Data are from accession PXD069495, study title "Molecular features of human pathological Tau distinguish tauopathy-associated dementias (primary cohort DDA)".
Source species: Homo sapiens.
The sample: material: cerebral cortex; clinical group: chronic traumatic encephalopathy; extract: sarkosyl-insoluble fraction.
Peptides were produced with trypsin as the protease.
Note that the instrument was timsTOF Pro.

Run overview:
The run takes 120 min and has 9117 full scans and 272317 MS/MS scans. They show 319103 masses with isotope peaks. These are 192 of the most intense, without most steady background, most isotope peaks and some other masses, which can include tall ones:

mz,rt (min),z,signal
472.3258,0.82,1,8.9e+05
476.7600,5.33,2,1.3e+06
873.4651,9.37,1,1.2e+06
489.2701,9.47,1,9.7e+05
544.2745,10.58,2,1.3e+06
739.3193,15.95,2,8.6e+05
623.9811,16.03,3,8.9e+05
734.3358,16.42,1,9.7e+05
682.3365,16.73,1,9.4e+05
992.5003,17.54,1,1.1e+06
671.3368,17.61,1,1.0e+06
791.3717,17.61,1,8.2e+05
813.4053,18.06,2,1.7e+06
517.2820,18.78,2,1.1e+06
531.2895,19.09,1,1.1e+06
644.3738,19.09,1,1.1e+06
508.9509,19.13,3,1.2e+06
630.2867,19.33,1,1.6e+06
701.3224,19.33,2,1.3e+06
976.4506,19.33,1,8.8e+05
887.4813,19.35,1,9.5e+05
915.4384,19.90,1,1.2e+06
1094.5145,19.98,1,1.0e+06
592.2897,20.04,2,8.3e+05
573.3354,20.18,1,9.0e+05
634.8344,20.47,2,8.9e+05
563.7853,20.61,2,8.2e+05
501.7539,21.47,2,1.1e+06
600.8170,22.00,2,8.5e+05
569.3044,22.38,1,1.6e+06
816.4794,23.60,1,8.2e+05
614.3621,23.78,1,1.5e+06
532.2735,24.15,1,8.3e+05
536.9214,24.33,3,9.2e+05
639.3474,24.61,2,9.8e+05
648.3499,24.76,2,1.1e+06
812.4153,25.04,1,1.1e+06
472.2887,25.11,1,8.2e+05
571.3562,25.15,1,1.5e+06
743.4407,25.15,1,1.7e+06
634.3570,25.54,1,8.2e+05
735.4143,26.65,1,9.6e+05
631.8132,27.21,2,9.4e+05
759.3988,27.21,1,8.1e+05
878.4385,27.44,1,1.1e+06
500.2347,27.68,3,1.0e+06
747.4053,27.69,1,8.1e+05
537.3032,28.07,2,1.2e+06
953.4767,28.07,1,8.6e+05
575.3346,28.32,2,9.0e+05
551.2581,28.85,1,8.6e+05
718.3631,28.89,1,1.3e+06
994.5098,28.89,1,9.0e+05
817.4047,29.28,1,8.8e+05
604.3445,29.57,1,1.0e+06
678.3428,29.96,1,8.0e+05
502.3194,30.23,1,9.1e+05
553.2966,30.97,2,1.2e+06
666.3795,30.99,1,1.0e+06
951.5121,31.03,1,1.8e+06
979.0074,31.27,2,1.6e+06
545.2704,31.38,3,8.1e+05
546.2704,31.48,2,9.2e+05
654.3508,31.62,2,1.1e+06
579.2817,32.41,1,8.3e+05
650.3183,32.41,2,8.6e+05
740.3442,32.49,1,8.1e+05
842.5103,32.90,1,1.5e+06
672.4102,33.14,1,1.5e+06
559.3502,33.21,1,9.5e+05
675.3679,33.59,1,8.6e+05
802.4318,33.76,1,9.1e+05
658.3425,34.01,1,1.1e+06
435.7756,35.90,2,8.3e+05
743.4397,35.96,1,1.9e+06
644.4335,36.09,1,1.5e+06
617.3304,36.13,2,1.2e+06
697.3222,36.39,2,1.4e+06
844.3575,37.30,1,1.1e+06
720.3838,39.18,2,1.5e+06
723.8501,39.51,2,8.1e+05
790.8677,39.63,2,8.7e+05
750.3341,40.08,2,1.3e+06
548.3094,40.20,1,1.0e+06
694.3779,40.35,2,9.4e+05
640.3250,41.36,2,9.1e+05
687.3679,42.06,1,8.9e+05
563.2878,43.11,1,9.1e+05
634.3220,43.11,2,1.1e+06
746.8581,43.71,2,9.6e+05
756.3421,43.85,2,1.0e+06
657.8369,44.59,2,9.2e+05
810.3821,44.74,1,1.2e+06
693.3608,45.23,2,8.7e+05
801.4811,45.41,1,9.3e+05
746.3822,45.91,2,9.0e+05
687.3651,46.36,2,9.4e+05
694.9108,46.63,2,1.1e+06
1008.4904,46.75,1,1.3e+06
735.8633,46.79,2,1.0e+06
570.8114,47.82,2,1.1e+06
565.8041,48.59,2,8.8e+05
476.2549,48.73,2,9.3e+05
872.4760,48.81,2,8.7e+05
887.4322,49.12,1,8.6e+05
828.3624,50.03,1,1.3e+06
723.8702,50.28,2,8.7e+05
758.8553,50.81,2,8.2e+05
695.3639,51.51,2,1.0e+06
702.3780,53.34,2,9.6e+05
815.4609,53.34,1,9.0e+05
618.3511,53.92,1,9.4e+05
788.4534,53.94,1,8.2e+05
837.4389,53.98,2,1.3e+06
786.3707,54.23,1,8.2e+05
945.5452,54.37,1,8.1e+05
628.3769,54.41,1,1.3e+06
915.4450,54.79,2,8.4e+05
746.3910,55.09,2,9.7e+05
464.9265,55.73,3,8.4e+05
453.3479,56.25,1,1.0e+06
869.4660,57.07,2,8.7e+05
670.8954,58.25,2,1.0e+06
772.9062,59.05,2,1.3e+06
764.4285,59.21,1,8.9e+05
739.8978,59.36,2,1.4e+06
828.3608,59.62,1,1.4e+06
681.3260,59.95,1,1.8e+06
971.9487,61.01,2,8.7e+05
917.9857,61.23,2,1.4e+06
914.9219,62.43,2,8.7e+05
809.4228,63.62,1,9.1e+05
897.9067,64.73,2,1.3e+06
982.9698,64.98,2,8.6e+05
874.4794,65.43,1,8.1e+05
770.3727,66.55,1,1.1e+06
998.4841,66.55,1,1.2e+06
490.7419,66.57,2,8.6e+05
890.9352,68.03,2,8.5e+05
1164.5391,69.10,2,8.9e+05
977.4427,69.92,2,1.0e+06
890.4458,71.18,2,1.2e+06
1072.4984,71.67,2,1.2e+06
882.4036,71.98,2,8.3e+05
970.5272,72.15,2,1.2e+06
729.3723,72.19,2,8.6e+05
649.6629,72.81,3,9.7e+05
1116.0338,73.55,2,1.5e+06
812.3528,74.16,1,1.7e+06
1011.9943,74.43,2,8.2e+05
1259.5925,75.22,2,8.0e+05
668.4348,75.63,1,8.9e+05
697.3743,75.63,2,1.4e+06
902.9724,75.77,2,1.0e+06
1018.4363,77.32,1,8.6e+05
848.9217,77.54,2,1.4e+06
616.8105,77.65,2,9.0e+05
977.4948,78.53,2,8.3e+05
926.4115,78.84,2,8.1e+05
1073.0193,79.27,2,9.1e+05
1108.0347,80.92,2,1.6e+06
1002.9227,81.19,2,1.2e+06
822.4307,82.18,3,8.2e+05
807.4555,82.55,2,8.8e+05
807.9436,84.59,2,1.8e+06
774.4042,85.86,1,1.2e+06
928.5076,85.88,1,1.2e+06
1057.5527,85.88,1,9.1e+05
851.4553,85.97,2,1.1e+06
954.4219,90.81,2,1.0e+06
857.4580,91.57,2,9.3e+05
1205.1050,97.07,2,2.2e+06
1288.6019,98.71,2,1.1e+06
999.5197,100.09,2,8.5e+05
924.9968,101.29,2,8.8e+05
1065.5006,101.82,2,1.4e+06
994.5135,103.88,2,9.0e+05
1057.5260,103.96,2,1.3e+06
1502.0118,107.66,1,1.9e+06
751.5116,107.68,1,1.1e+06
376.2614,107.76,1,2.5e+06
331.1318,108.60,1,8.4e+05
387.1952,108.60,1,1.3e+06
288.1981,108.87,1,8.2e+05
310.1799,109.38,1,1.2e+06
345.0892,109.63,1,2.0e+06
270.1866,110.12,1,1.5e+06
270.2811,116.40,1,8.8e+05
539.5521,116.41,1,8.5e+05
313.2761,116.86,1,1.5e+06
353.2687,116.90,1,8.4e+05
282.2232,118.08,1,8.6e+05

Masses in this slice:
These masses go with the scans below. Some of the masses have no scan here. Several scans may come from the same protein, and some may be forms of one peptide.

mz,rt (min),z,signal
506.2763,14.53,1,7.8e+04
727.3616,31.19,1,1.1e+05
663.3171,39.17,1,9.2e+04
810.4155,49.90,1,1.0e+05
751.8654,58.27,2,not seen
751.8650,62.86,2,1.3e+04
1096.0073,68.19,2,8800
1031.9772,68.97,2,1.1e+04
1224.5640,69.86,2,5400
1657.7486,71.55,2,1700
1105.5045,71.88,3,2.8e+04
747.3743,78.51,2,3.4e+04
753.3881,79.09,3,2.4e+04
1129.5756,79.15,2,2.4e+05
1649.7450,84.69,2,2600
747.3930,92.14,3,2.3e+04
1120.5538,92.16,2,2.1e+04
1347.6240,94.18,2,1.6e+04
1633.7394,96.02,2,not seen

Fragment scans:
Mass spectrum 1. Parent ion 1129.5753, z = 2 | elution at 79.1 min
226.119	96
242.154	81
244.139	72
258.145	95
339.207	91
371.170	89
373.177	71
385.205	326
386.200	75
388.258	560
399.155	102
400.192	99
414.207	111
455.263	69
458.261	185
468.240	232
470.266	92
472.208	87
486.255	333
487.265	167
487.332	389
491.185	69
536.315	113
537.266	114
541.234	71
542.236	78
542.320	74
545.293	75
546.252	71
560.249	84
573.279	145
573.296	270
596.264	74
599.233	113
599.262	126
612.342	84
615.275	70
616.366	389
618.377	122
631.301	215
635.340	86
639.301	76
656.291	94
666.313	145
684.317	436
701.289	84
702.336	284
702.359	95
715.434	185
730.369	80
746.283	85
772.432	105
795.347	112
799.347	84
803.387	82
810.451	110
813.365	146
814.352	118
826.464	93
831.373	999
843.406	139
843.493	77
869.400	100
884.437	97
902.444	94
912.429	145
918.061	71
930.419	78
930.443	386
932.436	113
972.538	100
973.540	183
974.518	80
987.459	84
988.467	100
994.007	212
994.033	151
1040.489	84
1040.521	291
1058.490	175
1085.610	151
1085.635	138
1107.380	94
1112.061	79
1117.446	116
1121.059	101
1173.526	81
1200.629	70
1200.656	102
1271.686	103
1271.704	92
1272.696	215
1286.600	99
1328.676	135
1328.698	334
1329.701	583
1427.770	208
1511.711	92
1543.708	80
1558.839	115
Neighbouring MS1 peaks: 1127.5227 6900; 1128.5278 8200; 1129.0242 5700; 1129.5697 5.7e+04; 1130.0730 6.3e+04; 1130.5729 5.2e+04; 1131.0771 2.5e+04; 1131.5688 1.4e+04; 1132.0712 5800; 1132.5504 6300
First choice: EAALTSEEVGADLEQVEVLQK
Certainty: firm
Source protein: Spectrin alpha chain, non-erythrocytic 1 (SPTAN1, Q13813)
Peak identities:
ion	m/z
y2-NH3	258.145
b4	385.205
y3	388.258
a5	458.261
b5-H2O	468.240
b5	486.255
y4	487.332
a6	545.293
b6	573.296
y5	616.366
b7-H2O	684.317
b7	702.336
y6	715.434
b8-H2O	813.365
y7-NH3	826.464
b8	831.373
y7	843.493
a9	902.444
b9-H2O	912.429
b9	930.443
y8	972.538
b10	987.459
b10 isotope	988.467
y18 2+	994.007
b11-H2O	1040.489
b11	1058.490
y9	1085.610
precursor-NH3 2+	1121.059
b12	1173.526
y10	1200.656
y11	1271.686
b13	1286.600
y12	1328.698
y13	1427.770
b15	1543.708

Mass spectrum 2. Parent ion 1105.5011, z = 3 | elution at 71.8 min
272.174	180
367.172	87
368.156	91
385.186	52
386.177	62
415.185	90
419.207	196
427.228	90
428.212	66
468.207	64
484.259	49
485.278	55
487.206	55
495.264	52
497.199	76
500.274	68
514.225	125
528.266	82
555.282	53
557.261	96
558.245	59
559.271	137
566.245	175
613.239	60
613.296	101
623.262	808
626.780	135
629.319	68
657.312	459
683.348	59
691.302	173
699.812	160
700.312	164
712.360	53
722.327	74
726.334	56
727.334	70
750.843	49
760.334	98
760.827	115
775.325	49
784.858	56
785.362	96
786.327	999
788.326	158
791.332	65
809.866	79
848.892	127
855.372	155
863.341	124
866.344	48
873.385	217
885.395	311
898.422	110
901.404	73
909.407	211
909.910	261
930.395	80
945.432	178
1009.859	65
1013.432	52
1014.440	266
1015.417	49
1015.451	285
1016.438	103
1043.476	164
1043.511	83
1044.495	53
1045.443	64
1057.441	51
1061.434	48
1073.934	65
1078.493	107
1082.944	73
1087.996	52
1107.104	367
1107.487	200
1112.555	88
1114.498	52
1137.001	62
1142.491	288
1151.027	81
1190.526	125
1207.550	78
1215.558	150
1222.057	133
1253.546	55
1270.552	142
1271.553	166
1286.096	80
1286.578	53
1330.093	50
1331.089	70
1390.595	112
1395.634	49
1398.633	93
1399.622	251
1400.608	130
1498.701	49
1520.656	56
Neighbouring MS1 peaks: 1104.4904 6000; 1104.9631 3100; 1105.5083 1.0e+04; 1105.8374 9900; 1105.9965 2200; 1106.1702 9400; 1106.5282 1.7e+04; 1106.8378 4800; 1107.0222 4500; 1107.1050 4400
First choice: VAEDLESEGLM[+15.9949]AEEVQAVQQQEVYGMM[+31.9898]PR
Certainty: tentative
Alternative assignments: VAEDLESEGLM[+15.9949]AEEVQAVQQQEVYGM[+31.9898]MPR (speculative)
The site of the modification is ambiguous.
Source protein: Spectrin alpha chain, non-erythrocytic 1 (SPTAN1, Q13813)
Peak identities, assuming the first:
ion	m/z
y2	272.174
int(QQQ)	385.186
b4	415.185
int(QAVQ)	427.228
int(EVQA)	428.212
int(EDLE)	487.206
a5	500.274
int(QQQE)	514.225
b5	528.266
y4	566.245
y5	623.262
y10-H2O 2+	626.780
b6	657.312
y11-NH3 2+	691.302
y11 2+	699.812
y11 2+ isotope	700.312
b7-H2O	726.334
y13 2+	784.858
y13 2+ isotope	785.362
y6	786.327
y14 2+	848.892
b8-H2O	855.372
b8	873.385
y7	885.395
y15 2+	898.422
b9	930.395
y8	1014.440
y8 isotope	1015.451
b10	1043.476
y9	1142.491
b11	1190.526
y10-NH3	1253.546
y10	1270.552
y10 isotope	1271.553
y22 2+	1286.096
b13	1390.595
y11	1398.633

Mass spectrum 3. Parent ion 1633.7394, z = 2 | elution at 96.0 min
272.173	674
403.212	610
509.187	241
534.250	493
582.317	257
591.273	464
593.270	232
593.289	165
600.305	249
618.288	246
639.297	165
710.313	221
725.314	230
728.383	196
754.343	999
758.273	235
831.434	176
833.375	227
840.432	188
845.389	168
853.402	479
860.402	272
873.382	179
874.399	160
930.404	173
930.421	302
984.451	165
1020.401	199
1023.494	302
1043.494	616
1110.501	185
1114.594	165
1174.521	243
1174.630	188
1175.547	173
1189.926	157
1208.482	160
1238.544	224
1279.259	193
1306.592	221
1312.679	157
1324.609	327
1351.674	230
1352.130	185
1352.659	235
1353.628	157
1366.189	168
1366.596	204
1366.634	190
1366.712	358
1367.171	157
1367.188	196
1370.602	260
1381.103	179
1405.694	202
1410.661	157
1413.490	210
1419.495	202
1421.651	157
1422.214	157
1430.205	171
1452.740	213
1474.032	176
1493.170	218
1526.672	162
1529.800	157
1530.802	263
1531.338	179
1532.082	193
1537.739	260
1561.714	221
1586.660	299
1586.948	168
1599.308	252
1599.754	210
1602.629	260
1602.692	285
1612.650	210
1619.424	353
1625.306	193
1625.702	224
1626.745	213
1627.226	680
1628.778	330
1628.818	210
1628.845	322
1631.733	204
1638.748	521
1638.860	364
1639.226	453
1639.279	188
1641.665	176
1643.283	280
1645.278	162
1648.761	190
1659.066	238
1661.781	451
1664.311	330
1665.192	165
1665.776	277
First choice: VAEDLESEGLMAEEVQAVQQQEVYGMMPR
Certainty: good
Source protein: Spectrin alpha chain, non-erythrocytic 1 (SPTAN1, Q13813)
Peak identities:
ion	m/z
y2	272.173
y3	403.212
y4	534.250
y5	591.273
b6-H2O	639.297
y6	754.343
a8	845.389
y7	853.402
b8	873.382
b9	930.404
b10	1043.494
y9	1110.501
b11	1174.521
y10	1238.544
y11	1366.634
b15	1602.692

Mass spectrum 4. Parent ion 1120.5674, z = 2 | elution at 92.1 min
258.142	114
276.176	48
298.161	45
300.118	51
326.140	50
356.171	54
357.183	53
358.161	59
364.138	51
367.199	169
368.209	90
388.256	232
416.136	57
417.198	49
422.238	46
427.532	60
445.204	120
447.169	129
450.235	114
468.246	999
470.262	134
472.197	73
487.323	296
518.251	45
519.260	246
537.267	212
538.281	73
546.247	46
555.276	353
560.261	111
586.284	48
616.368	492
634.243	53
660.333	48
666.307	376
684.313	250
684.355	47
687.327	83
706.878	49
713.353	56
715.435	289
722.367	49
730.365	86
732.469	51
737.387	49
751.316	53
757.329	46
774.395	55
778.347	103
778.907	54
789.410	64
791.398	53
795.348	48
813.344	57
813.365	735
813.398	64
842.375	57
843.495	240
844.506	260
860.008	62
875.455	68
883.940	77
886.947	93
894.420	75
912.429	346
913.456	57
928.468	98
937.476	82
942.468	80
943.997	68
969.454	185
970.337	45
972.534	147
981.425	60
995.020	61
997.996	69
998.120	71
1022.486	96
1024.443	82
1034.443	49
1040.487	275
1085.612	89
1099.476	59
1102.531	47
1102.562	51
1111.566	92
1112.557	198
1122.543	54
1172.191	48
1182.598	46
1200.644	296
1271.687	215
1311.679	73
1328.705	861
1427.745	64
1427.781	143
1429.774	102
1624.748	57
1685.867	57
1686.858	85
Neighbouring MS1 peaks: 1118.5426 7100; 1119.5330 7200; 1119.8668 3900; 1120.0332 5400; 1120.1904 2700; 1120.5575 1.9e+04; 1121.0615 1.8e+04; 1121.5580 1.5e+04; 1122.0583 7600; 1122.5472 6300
Against scan 1, the neutral mass is about 18.02 Da lighter. Shared peaks include scan 1's y6, y7, y8, y9, y10, y11, y12 and y13. Moved by the same mass: scan 1's b4 to 367.199, b5 to 468.246, b6 to 555.276, b7 to 684.313, b8 to 813.365.
First choice: [-18.0106]-EAALTSEEVGADLEQVEVLQK
Certainty: fair
Source protein: Spectrin alpha chain, non-erythrocytic 1 (SPTAN1, Q13813), if the peptide is right
Peak identities:
ion	m/z
y2-NH3	258.142
int(EEV)	358.161
b4	367.199
y3	388.256
int(TSEE)	447.169
b5-H2O	450.235
b5	468.246
int(LEQV)	470.262
y4	487.323
b6-H2O	537.267
b6	555.276
y5	616.368
b7-H2O	666.307
b7	684.313
y6	715.435
y14 2+	778.907
b8-H2O	795.348
b8	813.365
y7	843.495
y7 isotope	844.506
y16 2+	886.947
b9-H2O	894.420
b9	912.429
y17-H2O 2+	928.468
y17 2+	937.476
b10	969.454
y8	972.534
b11-H2O	1022.486
b11	1040.487
y9	1085.612
precursor-H2O 2+	1111.566
y10	1200.644
y11	1271.687
y12-NH3	1311.679
y12	1328.705
y13	1427.781
b16	1624.748
y15	1685.867
y15 isotope	1686.858

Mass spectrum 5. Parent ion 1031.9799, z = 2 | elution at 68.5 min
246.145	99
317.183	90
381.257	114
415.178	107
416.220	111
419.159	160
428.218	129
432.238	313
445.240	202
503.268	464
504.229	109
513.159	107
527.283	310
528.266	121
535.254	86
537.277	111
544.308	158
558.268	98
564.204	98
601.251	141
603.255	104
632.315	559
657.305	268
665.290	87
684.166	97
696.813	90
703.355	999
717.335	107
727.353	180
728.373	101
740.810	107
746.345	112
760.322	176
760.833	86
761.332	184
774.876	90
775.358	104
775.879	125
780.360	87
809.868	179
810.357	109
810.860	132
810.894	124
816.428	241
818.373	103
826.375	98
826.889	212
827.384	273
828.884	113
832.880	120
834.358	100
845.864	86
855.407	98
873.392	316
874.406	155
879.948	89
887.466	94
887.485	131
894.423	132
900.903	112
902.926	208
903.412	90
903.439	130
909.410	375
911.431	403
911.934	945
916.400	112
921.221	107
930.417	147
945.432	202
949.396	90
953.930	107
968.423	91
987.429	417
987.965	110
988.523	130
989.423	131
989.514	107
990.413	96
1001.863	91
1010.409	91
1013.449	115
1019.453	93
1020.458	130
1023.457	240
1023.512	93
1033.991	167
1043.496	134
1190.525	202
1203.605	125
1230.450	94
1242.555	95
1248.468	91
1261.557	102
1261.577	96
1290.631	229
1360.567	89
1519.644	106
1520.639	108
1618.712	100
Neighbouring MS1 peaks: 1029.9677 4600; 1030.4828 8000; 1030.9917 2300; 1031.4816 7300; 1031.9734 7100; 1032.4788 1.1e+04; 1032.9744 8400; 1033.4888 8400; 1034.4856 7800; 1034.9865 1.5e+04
Against scan 3, the neutral mass is about 1203.52 Da lighter. Shared peaks include scan 3's b8, b9 and b10.
First choice: VAEDLESEGLM[+15.9949]AEEVQAVQ
Certainty: firm
Source protein: Spectrin alpha chain, non-erythrocytic 1 (SPTAN1, Q13813)
Peak identities:
ion	m/z
y2	246.145
y3	317.183
b4	415.178
y4-NH3	428.218
y4	445.240
y5-NH3	527.283
b5	528.266
y5	544.308
b6	657.305
b8	873.392
b9	930.417
y9	1020.458
precursor-NH3 2+	1023.457
b10	1043.496
b11	1190.525
b12	1261.557
b14	1519.644
b14 isotope	1520.639
b15	1618.712

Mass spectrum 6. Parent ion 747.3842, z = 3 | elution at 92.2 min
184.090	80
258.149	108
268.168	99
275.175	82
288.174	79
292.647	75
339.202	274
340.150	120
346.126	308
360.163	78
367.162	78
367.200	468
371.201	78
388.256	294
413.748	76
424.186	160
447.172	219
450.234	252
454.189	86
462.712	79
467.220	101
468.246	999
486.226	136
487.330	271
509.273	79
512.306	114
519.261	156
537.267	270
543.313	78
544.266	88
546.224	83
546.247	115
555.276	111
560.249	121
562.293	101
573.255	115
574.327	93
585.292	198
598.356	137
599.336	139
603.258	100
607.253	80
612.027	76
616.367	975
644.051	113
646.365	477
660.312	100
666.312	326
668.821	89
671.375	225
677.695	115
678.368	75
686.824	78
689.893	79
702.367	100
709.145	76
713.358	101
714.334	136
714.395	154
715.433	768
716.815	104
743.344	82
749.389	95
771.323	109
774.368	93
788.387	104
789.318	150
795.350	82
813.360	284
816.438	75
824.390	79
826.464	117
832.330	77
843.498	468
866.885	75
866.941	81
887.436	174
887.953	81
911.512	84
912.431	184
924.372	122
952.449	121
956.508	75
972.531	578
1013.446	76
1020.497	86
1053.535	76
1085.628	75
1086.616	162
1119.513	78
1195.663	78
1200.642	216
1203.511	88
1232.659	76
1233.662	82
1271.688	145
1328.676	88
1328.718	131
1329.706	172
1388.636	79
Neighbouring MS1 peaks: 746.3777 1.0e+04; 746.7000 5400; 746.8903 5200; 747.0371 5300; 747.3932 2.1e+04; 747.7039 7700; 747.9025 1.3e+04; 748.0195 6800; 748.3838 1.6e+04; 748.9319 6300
Relative to scan 1, this peptide measures about 18.01 Da lighter. The peaks in common include that scan's y5, y6, y7, y8, y9, y10, y11 and y12. Moved by the same mass: scan 1's b4 to 367.200, b5 to 468.246, b8 to 813.360, b9 to 912.431.
First choice: [-18.0106]-EAALTSEEVGADLEQVEVLQK
Certainty: fair
Source protein: Spectrin alpha chain, non-erythrocytic 1 (SPTAN1, Q13813), if the peptide is right
Peak identities:
ion	m/z
y2-NH3	258.149
y2	275.175
a4	339.202
int(SEE)	346.126
b4	367.200
y3	388.256
int(TSEE)	447.172
b5-H2O	450.234
b5	468.246
y4	487.330
b6-H2O	537.267
y9 2+	543.313
b6	555.276
y5-H2O	598.356
y5-NH3	599.336
y5	616.367
b7-H2O	666.312
y13 2+	714.395
y6	715.433
b8-H2O	795.350
b8	813.360
y7-NH3	826.464
y7	843.498
b9	912.431
y8	972.531
y9	1085.628
y10	1200.642
y11	1271.688
y12	1328.718

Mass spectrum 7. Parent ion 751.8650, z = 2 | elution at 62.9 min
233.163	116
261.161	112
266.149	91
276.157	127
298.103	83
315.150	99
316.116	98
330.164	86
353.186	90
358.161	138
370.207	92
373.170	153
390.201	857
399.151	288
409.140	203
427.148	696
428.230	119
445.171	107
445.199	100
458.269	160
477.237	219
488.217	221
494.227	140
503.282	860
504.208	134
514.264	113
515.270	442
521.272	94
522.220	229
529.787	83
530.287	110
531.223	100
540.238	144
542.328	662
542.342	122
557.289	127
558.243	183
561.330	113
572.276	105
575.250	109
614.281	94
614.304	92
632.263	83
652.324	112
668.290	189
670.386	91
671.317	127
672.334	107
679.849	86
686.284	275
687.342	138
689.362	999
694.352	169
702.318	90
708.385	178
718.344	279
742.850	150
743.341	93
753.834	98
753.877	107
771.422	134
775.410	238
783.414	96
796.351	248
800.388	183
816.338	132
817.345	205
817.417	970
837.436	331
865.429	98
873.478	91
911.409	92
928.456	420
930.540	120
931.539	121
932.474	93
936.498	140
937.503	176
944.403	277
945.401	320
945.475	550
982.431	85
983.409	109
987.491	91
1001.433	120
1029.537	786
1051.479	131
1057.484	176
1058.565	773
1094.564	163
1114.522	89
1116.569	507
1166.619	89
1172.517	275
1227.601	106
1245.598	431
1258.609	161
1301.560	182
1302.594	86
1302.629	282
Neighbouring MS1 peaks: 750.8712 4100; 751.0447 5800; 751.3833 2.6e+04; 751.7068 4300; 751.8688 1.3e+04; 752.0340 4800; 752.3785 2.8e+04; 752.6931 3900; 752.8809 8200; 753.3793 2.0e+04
First choice: EAN[+0.9840]ELQQWINEK
Certainty: firm
Source protein: Spectrin alpha chain, non-erythrocytic 1 (SPTAN1, Q13813)
Peak identities:
ion	m/z
y2	276.157
b3-H2O	298.103
b3	316.116
int(N[+0.9840]EL)	358.161
int(LQQ)	370.207
y3-NH3	373.170
y3	390.201
b4-H2O	427.148
int(QWI)	428.230
y4	503.282
y8-NH3 2+	521.272
y8 2+	529.787
y8 2+ isotope	530.287
b5-H2O	540.238
b5	558.243
b6-H2O	668.290
y5-NH3	672.334
y11 2+	687.342
y5	689.362
precursor-H2O 2+	742.850
precursor-NH3 2+	743.341
b7-H2O	796.351
y6-NH3	800.388
y6	817.417
y7-NH3	928.456
y7	945.475
b8-H2O	982.431
b8-NH3	983.409
y8	1058.565
y10	1302.629

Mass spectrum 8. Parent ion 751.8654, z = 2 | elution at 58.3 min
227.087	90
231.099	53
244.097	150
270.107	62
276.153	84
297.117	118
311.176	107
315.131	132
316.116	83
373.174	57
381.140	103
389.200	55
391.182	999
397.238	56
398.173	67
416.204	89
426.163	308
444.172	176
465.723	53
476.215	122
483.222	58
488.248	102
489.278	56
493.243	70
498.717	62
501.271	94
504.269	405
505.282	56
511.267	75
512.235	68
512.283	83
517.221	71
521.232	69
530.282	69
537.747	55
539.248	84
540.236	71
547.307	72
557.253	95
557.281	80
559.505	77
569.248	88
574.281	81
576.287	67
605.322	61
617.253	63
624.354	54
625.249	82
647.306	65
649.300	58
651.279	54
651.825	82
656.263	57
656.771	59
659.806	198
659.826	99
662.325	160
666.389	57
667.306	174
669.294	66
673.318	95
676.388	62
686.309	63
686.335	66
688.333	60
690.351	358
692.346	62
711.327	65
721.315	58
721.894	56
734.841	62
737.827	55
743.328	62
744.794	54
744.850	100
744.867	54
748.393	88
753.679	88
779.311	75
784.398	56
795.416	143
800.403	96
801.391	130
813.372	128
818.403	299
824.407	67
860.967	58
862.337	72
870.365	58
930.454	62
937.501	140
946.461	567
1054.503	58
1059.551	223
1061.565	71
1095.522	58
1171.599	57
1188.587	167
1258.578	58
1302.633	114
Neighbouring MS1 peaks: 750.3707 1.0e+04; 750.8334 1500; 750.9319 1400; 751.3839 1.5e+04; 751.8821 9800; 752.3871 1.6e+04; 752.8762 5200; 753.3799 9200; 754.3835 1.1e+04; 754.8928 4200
First choice: EANELQQWIN[+0.9840]EK
Certainty: firm
Source protein: Spectrin alpha chain, non-erythrocytic 1 (SPTAN1, Q13813)
Peak identities:
ion	m/z
y2	276.153
b3-H2O	297.117
b3	315.131
y3-H2O	373.174
y3	391.182
b4-H2O	426.163
b4	444.172
y4	504.269
y8 2+	530.282
b5-H2O	539.248
b5-NH3	540.236
b5	557.253
y10 2+	651.825
b6-H2O	667.306
y5-NH3	673.318
y5	690.351
y6-H2O	800.403
y6-NH3	801.391
b7	813.372
y6	818.403
y7	946.461
y8	1059.551
b9-NH3	1095.522
y9	1188.587
y10	1302.633

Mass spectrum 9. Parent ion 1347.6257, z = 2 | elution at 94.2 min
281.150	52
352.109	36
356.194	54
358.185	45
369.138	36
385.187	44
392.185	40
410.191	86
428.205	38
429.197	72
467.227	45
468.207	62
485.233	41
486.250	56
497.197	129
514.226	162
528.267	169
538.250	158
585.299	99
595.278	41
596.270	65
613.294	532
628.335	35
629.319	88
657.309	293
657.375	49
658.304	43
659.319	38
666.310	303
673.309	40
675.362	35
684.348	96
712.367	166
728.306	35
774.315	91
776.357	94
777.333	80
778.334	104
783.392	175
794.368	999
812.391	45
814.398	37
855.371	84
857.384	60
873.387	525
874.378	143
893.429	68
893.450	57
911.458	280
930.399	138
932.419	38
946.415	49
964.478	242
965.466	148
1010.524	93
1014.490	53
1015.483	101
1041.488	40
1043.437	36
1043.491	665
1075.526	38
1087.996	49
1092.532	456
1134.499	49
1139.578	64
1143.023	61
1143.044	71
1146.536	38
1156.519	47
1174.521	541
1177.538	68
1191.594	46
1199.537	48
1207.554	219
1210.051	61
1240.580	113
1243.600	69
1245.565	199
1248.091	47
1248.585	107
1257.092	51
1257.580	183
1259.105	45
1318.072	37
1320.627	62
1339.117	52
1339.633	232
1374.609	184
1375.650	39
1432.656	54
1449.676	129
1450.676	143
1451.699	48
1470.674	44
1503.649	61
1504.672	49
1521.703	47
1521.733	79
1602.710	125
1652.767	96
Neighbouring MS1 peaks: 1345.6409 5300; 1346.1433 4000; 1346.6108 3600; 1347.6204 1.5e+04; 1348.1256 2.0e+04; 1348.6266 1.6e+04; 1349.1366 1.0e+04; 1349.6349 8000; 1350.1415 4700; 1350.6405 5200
Relative to scan 3, the neutral mass is about 572.23 Da lighter. The peaks in common include that scan's b8, b9, b10, b11 and b15. Moved by the same mass: scan 3's y10 to 666.310 (y5 here).
First choice: VAEDLESEGLMAEEVQAVQQQEVY
Certainty: firm
Source protein: Spectrin alpha chain, non-erythrocytic 1 (SPTAN1, Q13813)
Peak identities:
ion	m/z
y2	281.150
int(VQQ)	356.194
y3-H2O	392.185
y3	410.191
int(AEDL)	429.197
int(QQEV)	485.233
int(QQQE)	514.226
b5	528.267
y4	538.250
b6	657.309
y5	666.310
y6-H2O	776.357
y6-NH3	777.333
y6	794.368
b8-H2O	855.371
b8	873.387
y7	893.429
b9	930.399
y8	964.478
b10	1043.491
y9	1092.532
a11	1146.536
b11-H2O	1156.519
b11	1174.521
y10	1191.594
b12	1245.565
y11	1320.627
precursor-NH3 2+	1339.117
b13	1374.609
y12-NH3	1432.656
y12	1449.676
y12 isotope	1450.676
b14	1503.649
b15	1602.710

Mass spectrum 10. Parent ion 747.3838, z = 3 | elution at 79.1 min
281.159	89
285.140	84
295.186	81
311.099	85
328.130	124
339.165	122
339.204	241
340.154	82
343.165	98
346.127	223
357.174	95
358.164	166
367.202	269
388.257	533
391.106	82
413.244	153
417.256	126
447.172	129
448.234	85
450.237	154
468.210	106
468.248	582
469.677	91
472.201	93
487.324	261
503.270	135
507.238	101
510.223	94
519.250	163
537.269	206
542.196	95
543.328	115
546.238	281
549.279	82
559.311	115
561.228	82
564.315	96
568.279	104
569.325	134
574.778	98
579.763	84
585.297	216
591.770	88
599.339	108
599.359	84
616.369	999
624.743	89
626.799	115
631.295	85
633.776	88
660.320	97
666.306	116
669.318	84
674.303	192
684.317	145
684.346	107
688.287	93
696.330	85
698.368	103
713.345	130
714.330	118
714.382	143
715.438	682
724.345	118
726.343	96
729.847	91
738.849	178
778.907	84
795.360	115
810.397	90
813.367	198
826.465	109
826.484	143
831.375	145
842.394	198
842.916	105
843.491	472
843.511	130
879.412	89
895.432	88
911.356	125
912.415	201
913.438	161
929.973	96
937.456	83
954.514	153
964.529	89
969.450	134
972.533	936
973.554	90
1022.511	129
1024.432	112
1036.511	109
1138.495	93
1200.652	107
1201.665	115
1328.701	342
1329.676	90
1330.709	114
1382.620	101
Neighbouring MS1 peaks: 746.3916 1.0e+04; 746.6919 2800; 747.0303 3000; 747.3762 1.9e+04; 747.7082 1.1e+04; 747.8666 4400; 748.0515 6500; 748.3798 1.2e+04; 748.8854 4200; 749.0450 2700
Relative to scan 1, the neutral mass is about 18.01 Da lighter. Recurring here: scan 1's y3, y4, y5, y6, y7, y8, y10 and y12. Moved by the same mass: that scan's b4 to 367.202, b5 to 468.248, b7 to 684.317, b8 to 813.367, b10 to 969.450.
First choice: [-18.0106]-EAALTSEEVGADLEQVEVLQK
Certainty: fair
Source protein: Spectrin alpha chain, non-erythrocytic 1 (SPTAN1, Q13813), if the peptide is right
Peak identities:
ion	m/z
int(EQV-H2O)	339.165
a4	339.204
int(EQV)	357.174
b4	367.202
y3	388.257
y7-H2O 2+	413.244
int(TSEE)	447.172
b5-H2O	450.237
b5	468.248
y4	487.324
b6-H2O	537.269
y5-NH3	599.339
y5	616.369
b7-H2O	666.306
b7	684.317
y13 2+	714.382
y6	715.438
y14 2+	778.907
b8-H2O	795.360
b8	813.367
y7-NH3	826.465
y7	843.491
b9	912.415
y17 2+	937.456
y8-H2O	954.514
b10	969.450
y8	972.533
y10	1200.652
y10 isotope	1201.665
y12	1328.701

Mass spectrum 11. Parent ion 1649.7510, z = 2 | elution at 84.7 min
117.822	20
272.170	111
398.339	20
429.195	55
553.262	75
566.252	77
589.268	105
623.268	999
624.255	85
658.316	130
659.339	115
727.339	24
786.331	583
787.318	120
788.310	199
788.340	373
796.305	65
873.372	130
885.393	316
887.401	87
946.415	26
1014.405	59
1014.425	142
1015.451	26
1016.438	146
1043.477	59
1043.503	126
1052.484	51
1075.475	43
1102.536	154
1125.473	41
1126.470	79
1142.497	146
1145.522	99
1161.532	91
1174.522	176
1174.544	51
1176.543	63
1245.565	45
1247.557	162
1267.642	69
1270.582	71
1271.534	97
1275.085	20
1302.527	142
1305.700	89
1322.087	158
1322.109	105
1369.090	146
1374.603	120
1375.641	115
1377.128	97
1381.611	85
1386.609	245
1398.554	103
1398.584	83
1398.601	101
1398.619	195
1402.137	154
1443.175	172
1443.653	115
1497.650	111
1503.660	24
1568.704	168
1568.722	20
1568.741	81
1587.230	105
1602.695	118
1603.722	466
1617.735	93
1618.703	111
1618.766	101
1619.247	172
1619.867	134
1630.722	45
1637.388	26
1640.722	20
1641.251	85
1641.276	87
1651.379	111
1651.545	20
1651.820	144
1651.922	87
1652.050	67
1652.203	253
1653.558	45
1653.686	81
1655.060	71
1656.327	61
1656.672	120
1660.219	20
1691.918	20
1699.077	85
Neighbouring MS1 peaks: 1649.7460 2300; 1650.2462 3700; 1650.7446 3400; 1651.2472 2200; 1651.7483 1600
Compared with scan 3, this peptide measures about 32.02 Da heavier. Shared peaks include that scan's b8, b10, b11, b15 and y2.
First choice: VAEDLESEGLMAEEVQAVQQQEVYGM[+15.9949]M[+15.9949]PR
Certainty: firm
Source protein: Spectrin alpha chain, non-erythrocytic 1 (SPTAN1, Q13813)
Peak identities:
ion	m/z
y2	272.170
int(AEDL)	429.195
y4	566.252
y5	623.268
y6	786.331
b8	873.372
y7	885.393
y8	1014.425
b10	1043.477
y9-NH3	1125.473
y9	1142.497
b11	1174.522
y20-NH3 2+	1176.543
b12	1245.565
b13	1374.603
y24-H2O 2+	1377.128
y11-NH3	1381.611
y11	1398.619
b14	1503.660
y13	1568.722
b15	1602.695
precursor-H2O 2+	1640.722
precursor-NH3 2+	1641.251

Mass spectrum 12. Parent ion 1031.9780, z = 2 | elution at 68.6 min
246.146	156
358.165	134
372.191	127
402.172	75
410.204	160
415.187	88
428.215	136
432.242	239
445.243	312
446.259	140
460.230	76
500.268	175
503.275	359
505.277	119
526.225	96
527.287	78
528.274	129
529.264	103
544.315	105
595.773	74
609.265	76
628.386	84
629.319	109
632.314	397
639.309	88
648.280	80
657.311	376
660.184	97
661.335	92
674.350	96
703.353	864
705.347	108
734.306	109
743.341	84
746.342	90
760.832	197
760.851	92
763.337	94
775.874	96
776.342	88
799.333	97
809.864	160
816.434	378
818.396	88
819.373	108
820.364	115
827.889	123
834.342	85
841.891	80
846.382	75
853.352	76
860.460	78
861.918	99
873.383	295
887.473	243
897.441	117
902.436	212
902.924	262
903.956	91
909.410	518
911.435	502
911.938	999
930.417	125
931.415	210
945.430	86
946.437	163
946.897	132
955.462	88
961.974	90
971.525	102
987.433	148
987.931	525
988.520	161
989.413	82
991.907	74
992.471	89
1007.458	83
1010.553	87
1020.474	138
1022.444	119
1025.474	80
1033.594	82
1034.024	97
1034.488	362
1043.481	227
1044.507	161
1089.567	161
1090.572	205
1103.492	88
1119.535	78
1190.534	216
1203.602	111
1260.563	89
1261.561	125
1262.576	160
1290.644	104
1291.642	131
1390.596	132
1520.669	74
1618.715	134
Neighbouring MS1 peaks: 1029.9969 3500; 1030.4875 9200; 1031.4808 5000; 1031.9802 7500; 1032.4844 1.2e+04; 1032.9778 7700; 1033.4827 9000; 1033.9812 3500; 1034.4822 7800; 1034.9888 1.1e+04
Same precursor as scan 5 and at about the same time. Recurring here: that scan's b10, b11, b12, b15, y2, y4, y5 and y9.
First choice: VAEDLESEGLM[+15.9949]AEEVQAVQ
Certainty: firm
Source protein: Spectrin alpha chain, non-erythrocytic 1 (SPTAN1, Q13813)
Peak identities:
ion	m/z
y2	246.146
b4	415.187
y4-NH3	428.215
y4	445.243
y5-NH3	527.287
b5	528.274
y5	544.315
a6	629.319
b6-H2O	639.309
b6	657.311
b8	873.383
b9	930.417
y9	1020.474
b10-H2O	1025.474
b10	1043.481
b11	1190.534
b12	1261.561
b13	1390.596
b15	1618.715

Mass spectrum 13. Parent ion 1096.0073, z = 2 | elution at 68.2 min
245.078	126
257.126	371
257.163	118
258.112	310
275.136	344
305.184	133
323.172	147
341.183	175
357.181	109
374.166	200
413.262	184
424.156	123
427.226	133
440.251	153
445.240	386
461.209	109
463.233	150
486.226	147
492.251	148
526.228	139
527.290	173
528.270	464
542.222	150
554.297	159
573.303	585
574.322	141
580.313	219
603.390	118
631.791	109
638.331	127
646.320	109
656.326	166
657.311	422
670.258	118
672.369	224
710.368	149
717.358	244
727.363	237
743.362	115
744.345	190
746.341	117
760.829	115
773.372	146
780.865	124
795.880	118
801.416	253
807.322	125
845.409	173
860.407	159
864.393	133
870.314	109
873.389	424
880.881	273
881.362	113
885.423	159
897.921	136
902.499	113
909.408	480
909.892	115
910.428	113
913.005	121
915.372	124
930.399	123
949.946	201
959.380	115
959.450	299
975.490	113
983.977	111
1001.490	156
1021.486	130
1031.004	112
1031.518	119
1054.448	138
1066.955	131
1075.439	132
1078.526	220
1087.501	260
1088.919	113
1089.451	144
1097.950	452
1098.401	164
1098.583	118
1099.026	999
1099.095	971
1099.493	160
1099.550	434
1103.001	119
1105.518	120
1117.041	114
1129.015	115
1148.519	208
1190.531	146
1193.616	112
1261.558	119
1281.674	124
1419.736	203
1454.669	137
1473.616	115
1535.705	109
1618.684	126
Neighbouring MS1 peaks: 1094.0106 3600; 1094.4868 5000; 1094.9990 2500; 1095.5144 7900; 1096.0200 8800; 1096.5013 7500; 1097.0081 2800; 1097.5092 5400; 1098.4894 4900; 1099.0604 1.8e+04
Compared with scan 5, the neutral mass is about 128.05 Da heavier. The peaks in common include that scan's b5, b6, b8, b9, b11 and b12. Moved by the same mass: that scan's y3 to 445.240 (y4 here), y4 to 573.303 (y5 here), y5 to 672.369 (y6 here), y9 to 1148.519 (y10 here).
First choice: VAEDLESEGLM[+15.9949]AEEVQAVQQ
Certainty: firm
Source protein: Spectrin alpha chain, non-erythrocytic 1 (SPTAN1, Q13813)
Peak identities:
ion	m/z
y2-H2O	257.126
y2-NH3	258.112
y2	275.136
y3-NH3	357.181
y4	445.240
int(LM[+15.9949]AE)	461.209
b5	528.270
y5	573.303
b6	657.311
y6	672.369
b7	744.345
y7	801.416
b8	873.389
b9	930.399
y9	1001.490
precursor-NH3 2+	1087.501
y10	1148.519
b11	1190.531
b12	1261.558

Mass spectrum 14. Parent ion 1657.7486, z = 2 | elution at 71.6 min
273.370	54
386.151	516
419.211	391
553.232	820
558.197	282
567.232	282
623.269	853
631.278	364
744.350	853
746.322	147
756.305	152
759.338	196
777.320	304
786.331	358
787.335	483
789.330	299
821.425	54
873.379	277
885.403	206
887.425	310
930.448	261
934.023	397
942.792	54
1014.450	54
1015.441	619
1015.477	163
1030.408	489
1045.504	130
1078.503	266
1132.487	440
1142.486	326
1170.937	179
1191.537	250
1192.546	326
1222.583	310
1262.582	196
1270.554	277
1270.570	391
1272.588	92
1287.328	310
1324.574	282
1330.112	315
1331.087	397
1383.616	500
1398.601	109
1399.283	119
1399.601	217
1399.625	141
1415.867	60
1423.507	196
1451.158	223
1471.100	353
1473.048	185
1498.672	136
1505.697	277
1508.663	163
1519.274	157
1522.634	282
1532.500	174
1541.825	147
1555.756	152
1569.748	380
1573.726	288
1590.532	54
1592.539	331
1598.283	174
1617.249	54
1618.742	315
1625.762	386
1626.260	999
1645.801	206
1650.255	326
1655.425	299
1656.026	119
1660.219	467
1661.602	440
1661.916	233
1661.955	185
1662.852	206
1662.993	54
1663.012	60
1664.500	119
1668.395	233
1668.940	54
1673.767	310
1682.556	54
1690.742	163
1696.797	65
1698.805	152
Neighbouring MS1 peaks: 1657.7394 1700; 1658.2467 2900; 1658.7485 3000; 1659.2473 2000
First choice: VAEDLESEGLM[+15.9949]AEEVQAVQQQEVYGMM[+31.9898]PR
Certainty: speculative
Alternative assignments: VAEDLESEGLM[+15.9949]AEEVQAVQQQEVYGM[+31.9898]MPR (speculative)
The site of the modification is ambiguous.
Source protein: Spectrin alpha chain, non-erythrocytic 1 (SPTAN1, Q13813), if the peptide is right
Peak identities, assuming the first:
ion	m/z
y5	623.269
b7	744.350
y6	786.331
b8	873.379
y7	885.403
y8	1014.450
y9	1142.486
y10	1270.554
y11	1398.601
b15	1618.742
precursor-CH4SO 2+	1625.762
precursor-CH4SO 2+ isotope	1626.260
y14	1696.797

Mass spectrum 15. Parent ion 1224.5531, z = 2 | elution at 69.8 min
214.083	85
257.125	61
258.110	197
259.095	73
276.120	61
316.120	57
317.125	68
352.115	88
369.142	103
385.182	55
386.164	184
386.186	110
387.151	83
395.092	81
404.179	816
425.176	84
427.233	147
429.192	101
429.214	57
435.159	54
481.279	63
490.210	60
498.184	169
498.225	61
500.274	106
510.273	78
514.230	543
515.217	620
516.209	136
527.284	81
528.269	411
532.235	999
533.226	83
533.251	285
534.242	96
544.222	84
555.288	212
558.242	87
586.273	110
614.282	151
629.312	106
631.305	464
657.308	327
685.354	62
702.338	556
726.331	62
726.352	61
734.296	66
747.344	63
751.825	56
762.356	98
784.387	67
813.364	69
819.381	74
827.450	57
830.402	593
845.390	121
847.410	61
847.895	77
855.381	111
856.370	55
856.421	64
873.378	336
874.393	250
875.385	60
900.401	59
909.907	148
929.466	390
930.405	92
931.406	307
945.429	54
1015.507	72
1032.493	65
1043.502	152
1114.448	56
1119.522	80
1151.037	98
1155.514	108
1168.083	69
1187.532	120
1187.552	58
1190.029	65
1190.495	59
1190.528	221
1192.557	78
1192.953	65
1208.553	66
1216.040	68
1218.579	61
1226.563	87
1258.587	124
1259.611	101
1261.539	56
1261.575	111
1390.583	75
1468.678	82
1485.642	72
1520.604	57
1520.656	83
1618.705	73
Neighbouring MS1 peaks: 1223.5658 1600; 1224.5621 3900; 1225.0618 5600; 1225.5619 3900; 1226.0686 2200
Relative to scan 13, this peptide measures about 257.09 Da heavier. The peaks in common include that scan's b5, b6, b8, b9, b11 and b12. Moved by the same mass: that scan's y2 to 532.235 (y4 here), y4 to 702.338 (y6 here), y5 to 830.402 (y7 here), y6 to 929.466 (y8 here), y9 to 1258.587 (y11 here).
First choice: VAEDLESEGLM[+15.9949]AEEVQAVQQQE
Certainty: firm
Source protein: Spectrin alpha chain, non-erythrocytic 1 (SPTAN1, Q13813)
Peak identities:
ion	m/z
int(QQ)	257.125
y2-H2O	258.110
y2-NH3	259.095
y2	276.120
int(QQQ)	385.182
y3-H2O	386.164
y3-NH3	387.151
y3	404.179
a5	500.274
y4-H2O	514.230
y4-NH3	515.217
b5	528.269
y4	532.235
y5-NH3	614.282
a6	629.312
y5	631.305
b6	657.308
y6	702.338
b7-H2O	726.331
y7-NH3	813.364
y7	830.402
a8	845.390
b8-H2O	855.381
b8	873.378
y8	929.466
b9	930.405
b10	1043.502
y10	1187.552
b11	1190.528
precursor-CH4SO 2+	1192.557
precursor-NH3 2+	1216.040
y11	1258.587
b12	1261.575
b13	1390.583
b15	1618.705

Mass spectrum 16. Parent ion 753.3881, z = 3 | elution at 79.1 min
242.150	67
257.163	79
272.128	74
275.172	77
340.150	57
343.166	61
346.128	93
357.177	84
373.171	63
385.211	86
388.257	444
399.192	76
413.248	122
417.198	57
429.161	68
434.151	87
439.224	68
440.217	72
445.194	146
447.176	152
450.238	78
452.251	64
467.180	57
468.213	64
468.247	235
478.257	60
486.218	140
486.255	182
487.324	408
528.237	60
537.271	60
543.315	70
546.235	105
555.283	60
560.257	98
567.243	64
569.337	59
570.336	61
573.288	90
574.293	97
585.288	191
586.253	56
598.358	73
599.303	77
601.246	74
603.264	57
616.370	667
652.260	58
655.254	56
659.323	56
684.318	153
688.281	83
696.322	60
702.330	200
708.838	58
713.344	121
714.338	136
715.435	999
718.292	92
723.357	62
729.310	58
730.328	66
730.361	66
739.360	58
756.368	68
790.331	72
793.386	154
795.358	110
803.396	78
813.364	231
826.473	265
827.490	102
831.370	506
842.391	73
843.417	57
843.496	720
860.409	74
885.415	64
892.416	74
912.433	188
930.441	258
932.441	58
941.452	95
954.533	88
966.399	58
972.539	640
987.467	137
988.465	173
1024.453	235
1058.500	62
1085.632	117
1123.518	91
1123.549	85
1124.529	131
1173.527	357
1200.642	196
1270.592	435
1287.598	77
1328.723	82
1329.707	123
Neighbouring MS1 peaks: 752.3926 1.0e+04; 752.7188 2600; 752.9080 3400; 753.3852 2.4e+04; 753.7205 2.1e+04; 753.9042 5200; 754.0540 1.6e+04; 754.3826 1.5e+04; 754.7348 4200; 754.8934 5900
Same neutral mass as scan 1, in a different charge state and at about the same time. Recurring here: that scan's y4, y5, y6, y7, y8, y9, y10 and y12.
First choice: EAALTSEEVGADLEQVEVLQK
Certainty: firm
Source protein: Spectrin alpha chain, non-erythrocytic 1 (SPTAN1, Q13813)
Peak identities:
ion	m/z
int(LQ)	242.150
y2-H2O	257.163
b3	272.128
y2	275.172
int(SEE)	346.128
int(EQV)	357.177
b4	385.211
y3	388.257
y7-H2O 2+	413.248
int(SEEV)	445.194
int(TSEE)	447.176
b5-H2O	468.247
y8-NH3 2+	478.257
int(DLEQ)	486.218
b5	486.255
y4	487.324
y9 2+	543.315
b6-H2O	555.283
b6	573.288
y5-H2O	598.358
y5	616.370
b7-H2O	684.318
b7	702.330
y6	715.435
b8-H2O	813.364
y7-NH3	826.473
b8	831.370
y7	843.496
b9-H2O	912.433
b9	930.441
y8-H2O	954.533
y8	972.539
b10	987.467
b11	1058.500
y9	1085.632
b12	1173.527
y10	1200.642
y12	1328.723

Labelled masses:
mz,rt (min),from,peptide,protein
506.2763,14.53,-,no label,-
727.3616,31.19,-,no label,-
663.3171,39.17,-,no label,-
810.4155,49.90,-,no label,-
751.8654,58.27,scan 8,EANELQQWIN[+0.9840]EK,SPTAN1
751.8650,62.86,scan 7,EAN[+0.9840]ELQQWINEK,SPTAN1
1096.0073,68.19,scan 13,VAEDLESEGLM[+15.9949]AEEVQAVQQ,SPTAN1
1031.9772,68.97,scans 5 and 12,VAEDLESEGLM[+15.9949]AEEVQAVQ,SPTAN1
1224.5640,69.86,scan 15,VAEDLESEGLM[+15.9949]AEEVQAVQQQE,SPTAN1
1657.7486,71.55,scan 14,VAEDLESEGLM[+15.9949]AEEVQAVQQQEVYGMM[+31.9898]PR (only a guess),"SPTAN1, if the peptide is right"
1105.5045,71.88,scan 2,VAEDLESEGLM[+15.9949]AEEVQAVQQQEVYGMM[+31.9898]PR (site uncertain),SPTAN1
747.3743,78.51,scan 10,[-18.0106]-EAALTSEEVGADLEQVEVLQK (uncertain),"SPTAN1, if the peptide is right"
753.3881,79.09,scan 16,EAALTSEEVGADLEQVEVLQK,SPTAN1
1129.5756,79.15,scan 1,EAALTSEEVGADLEQVEVLQK,SPTAN1
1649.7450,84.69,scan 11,VAEDLESEGLMAEEVQAVQQQEVYGM[+15.9949]M[+15.9949]PR,SPTAN1
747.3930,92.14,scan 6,[-18.0106]-EAALTSEEVGADLEQVEVLQK (uncertain),"SPTAN1, if the peptide is right"
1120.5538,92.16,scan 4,[-18.0106]-EAALTSEEVGADLEQVEVLQK (uncertain),"SPTAN1, if the peptide is right"
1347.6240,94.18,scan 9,VAEDLESEGLMAEEVQAVQQQEVY,SPTAN1
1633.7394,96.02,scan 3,VAEDLESEGLMAEEVQAVQQQEVYGMMPR,SPTAN1

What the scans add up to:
- Scans 1, 2, 3, 5, 7, 8, 9, 11, 12, 13, 15 and 16: 7 peptides of Spectrin alpha chain, non-erythrocytic 1 (SPTAN1, Q13813). These scans cover residues 1099-1131 and 1153-1181 of its 2472 residues. Scans 4, 6, 10 and 14 may belong here too.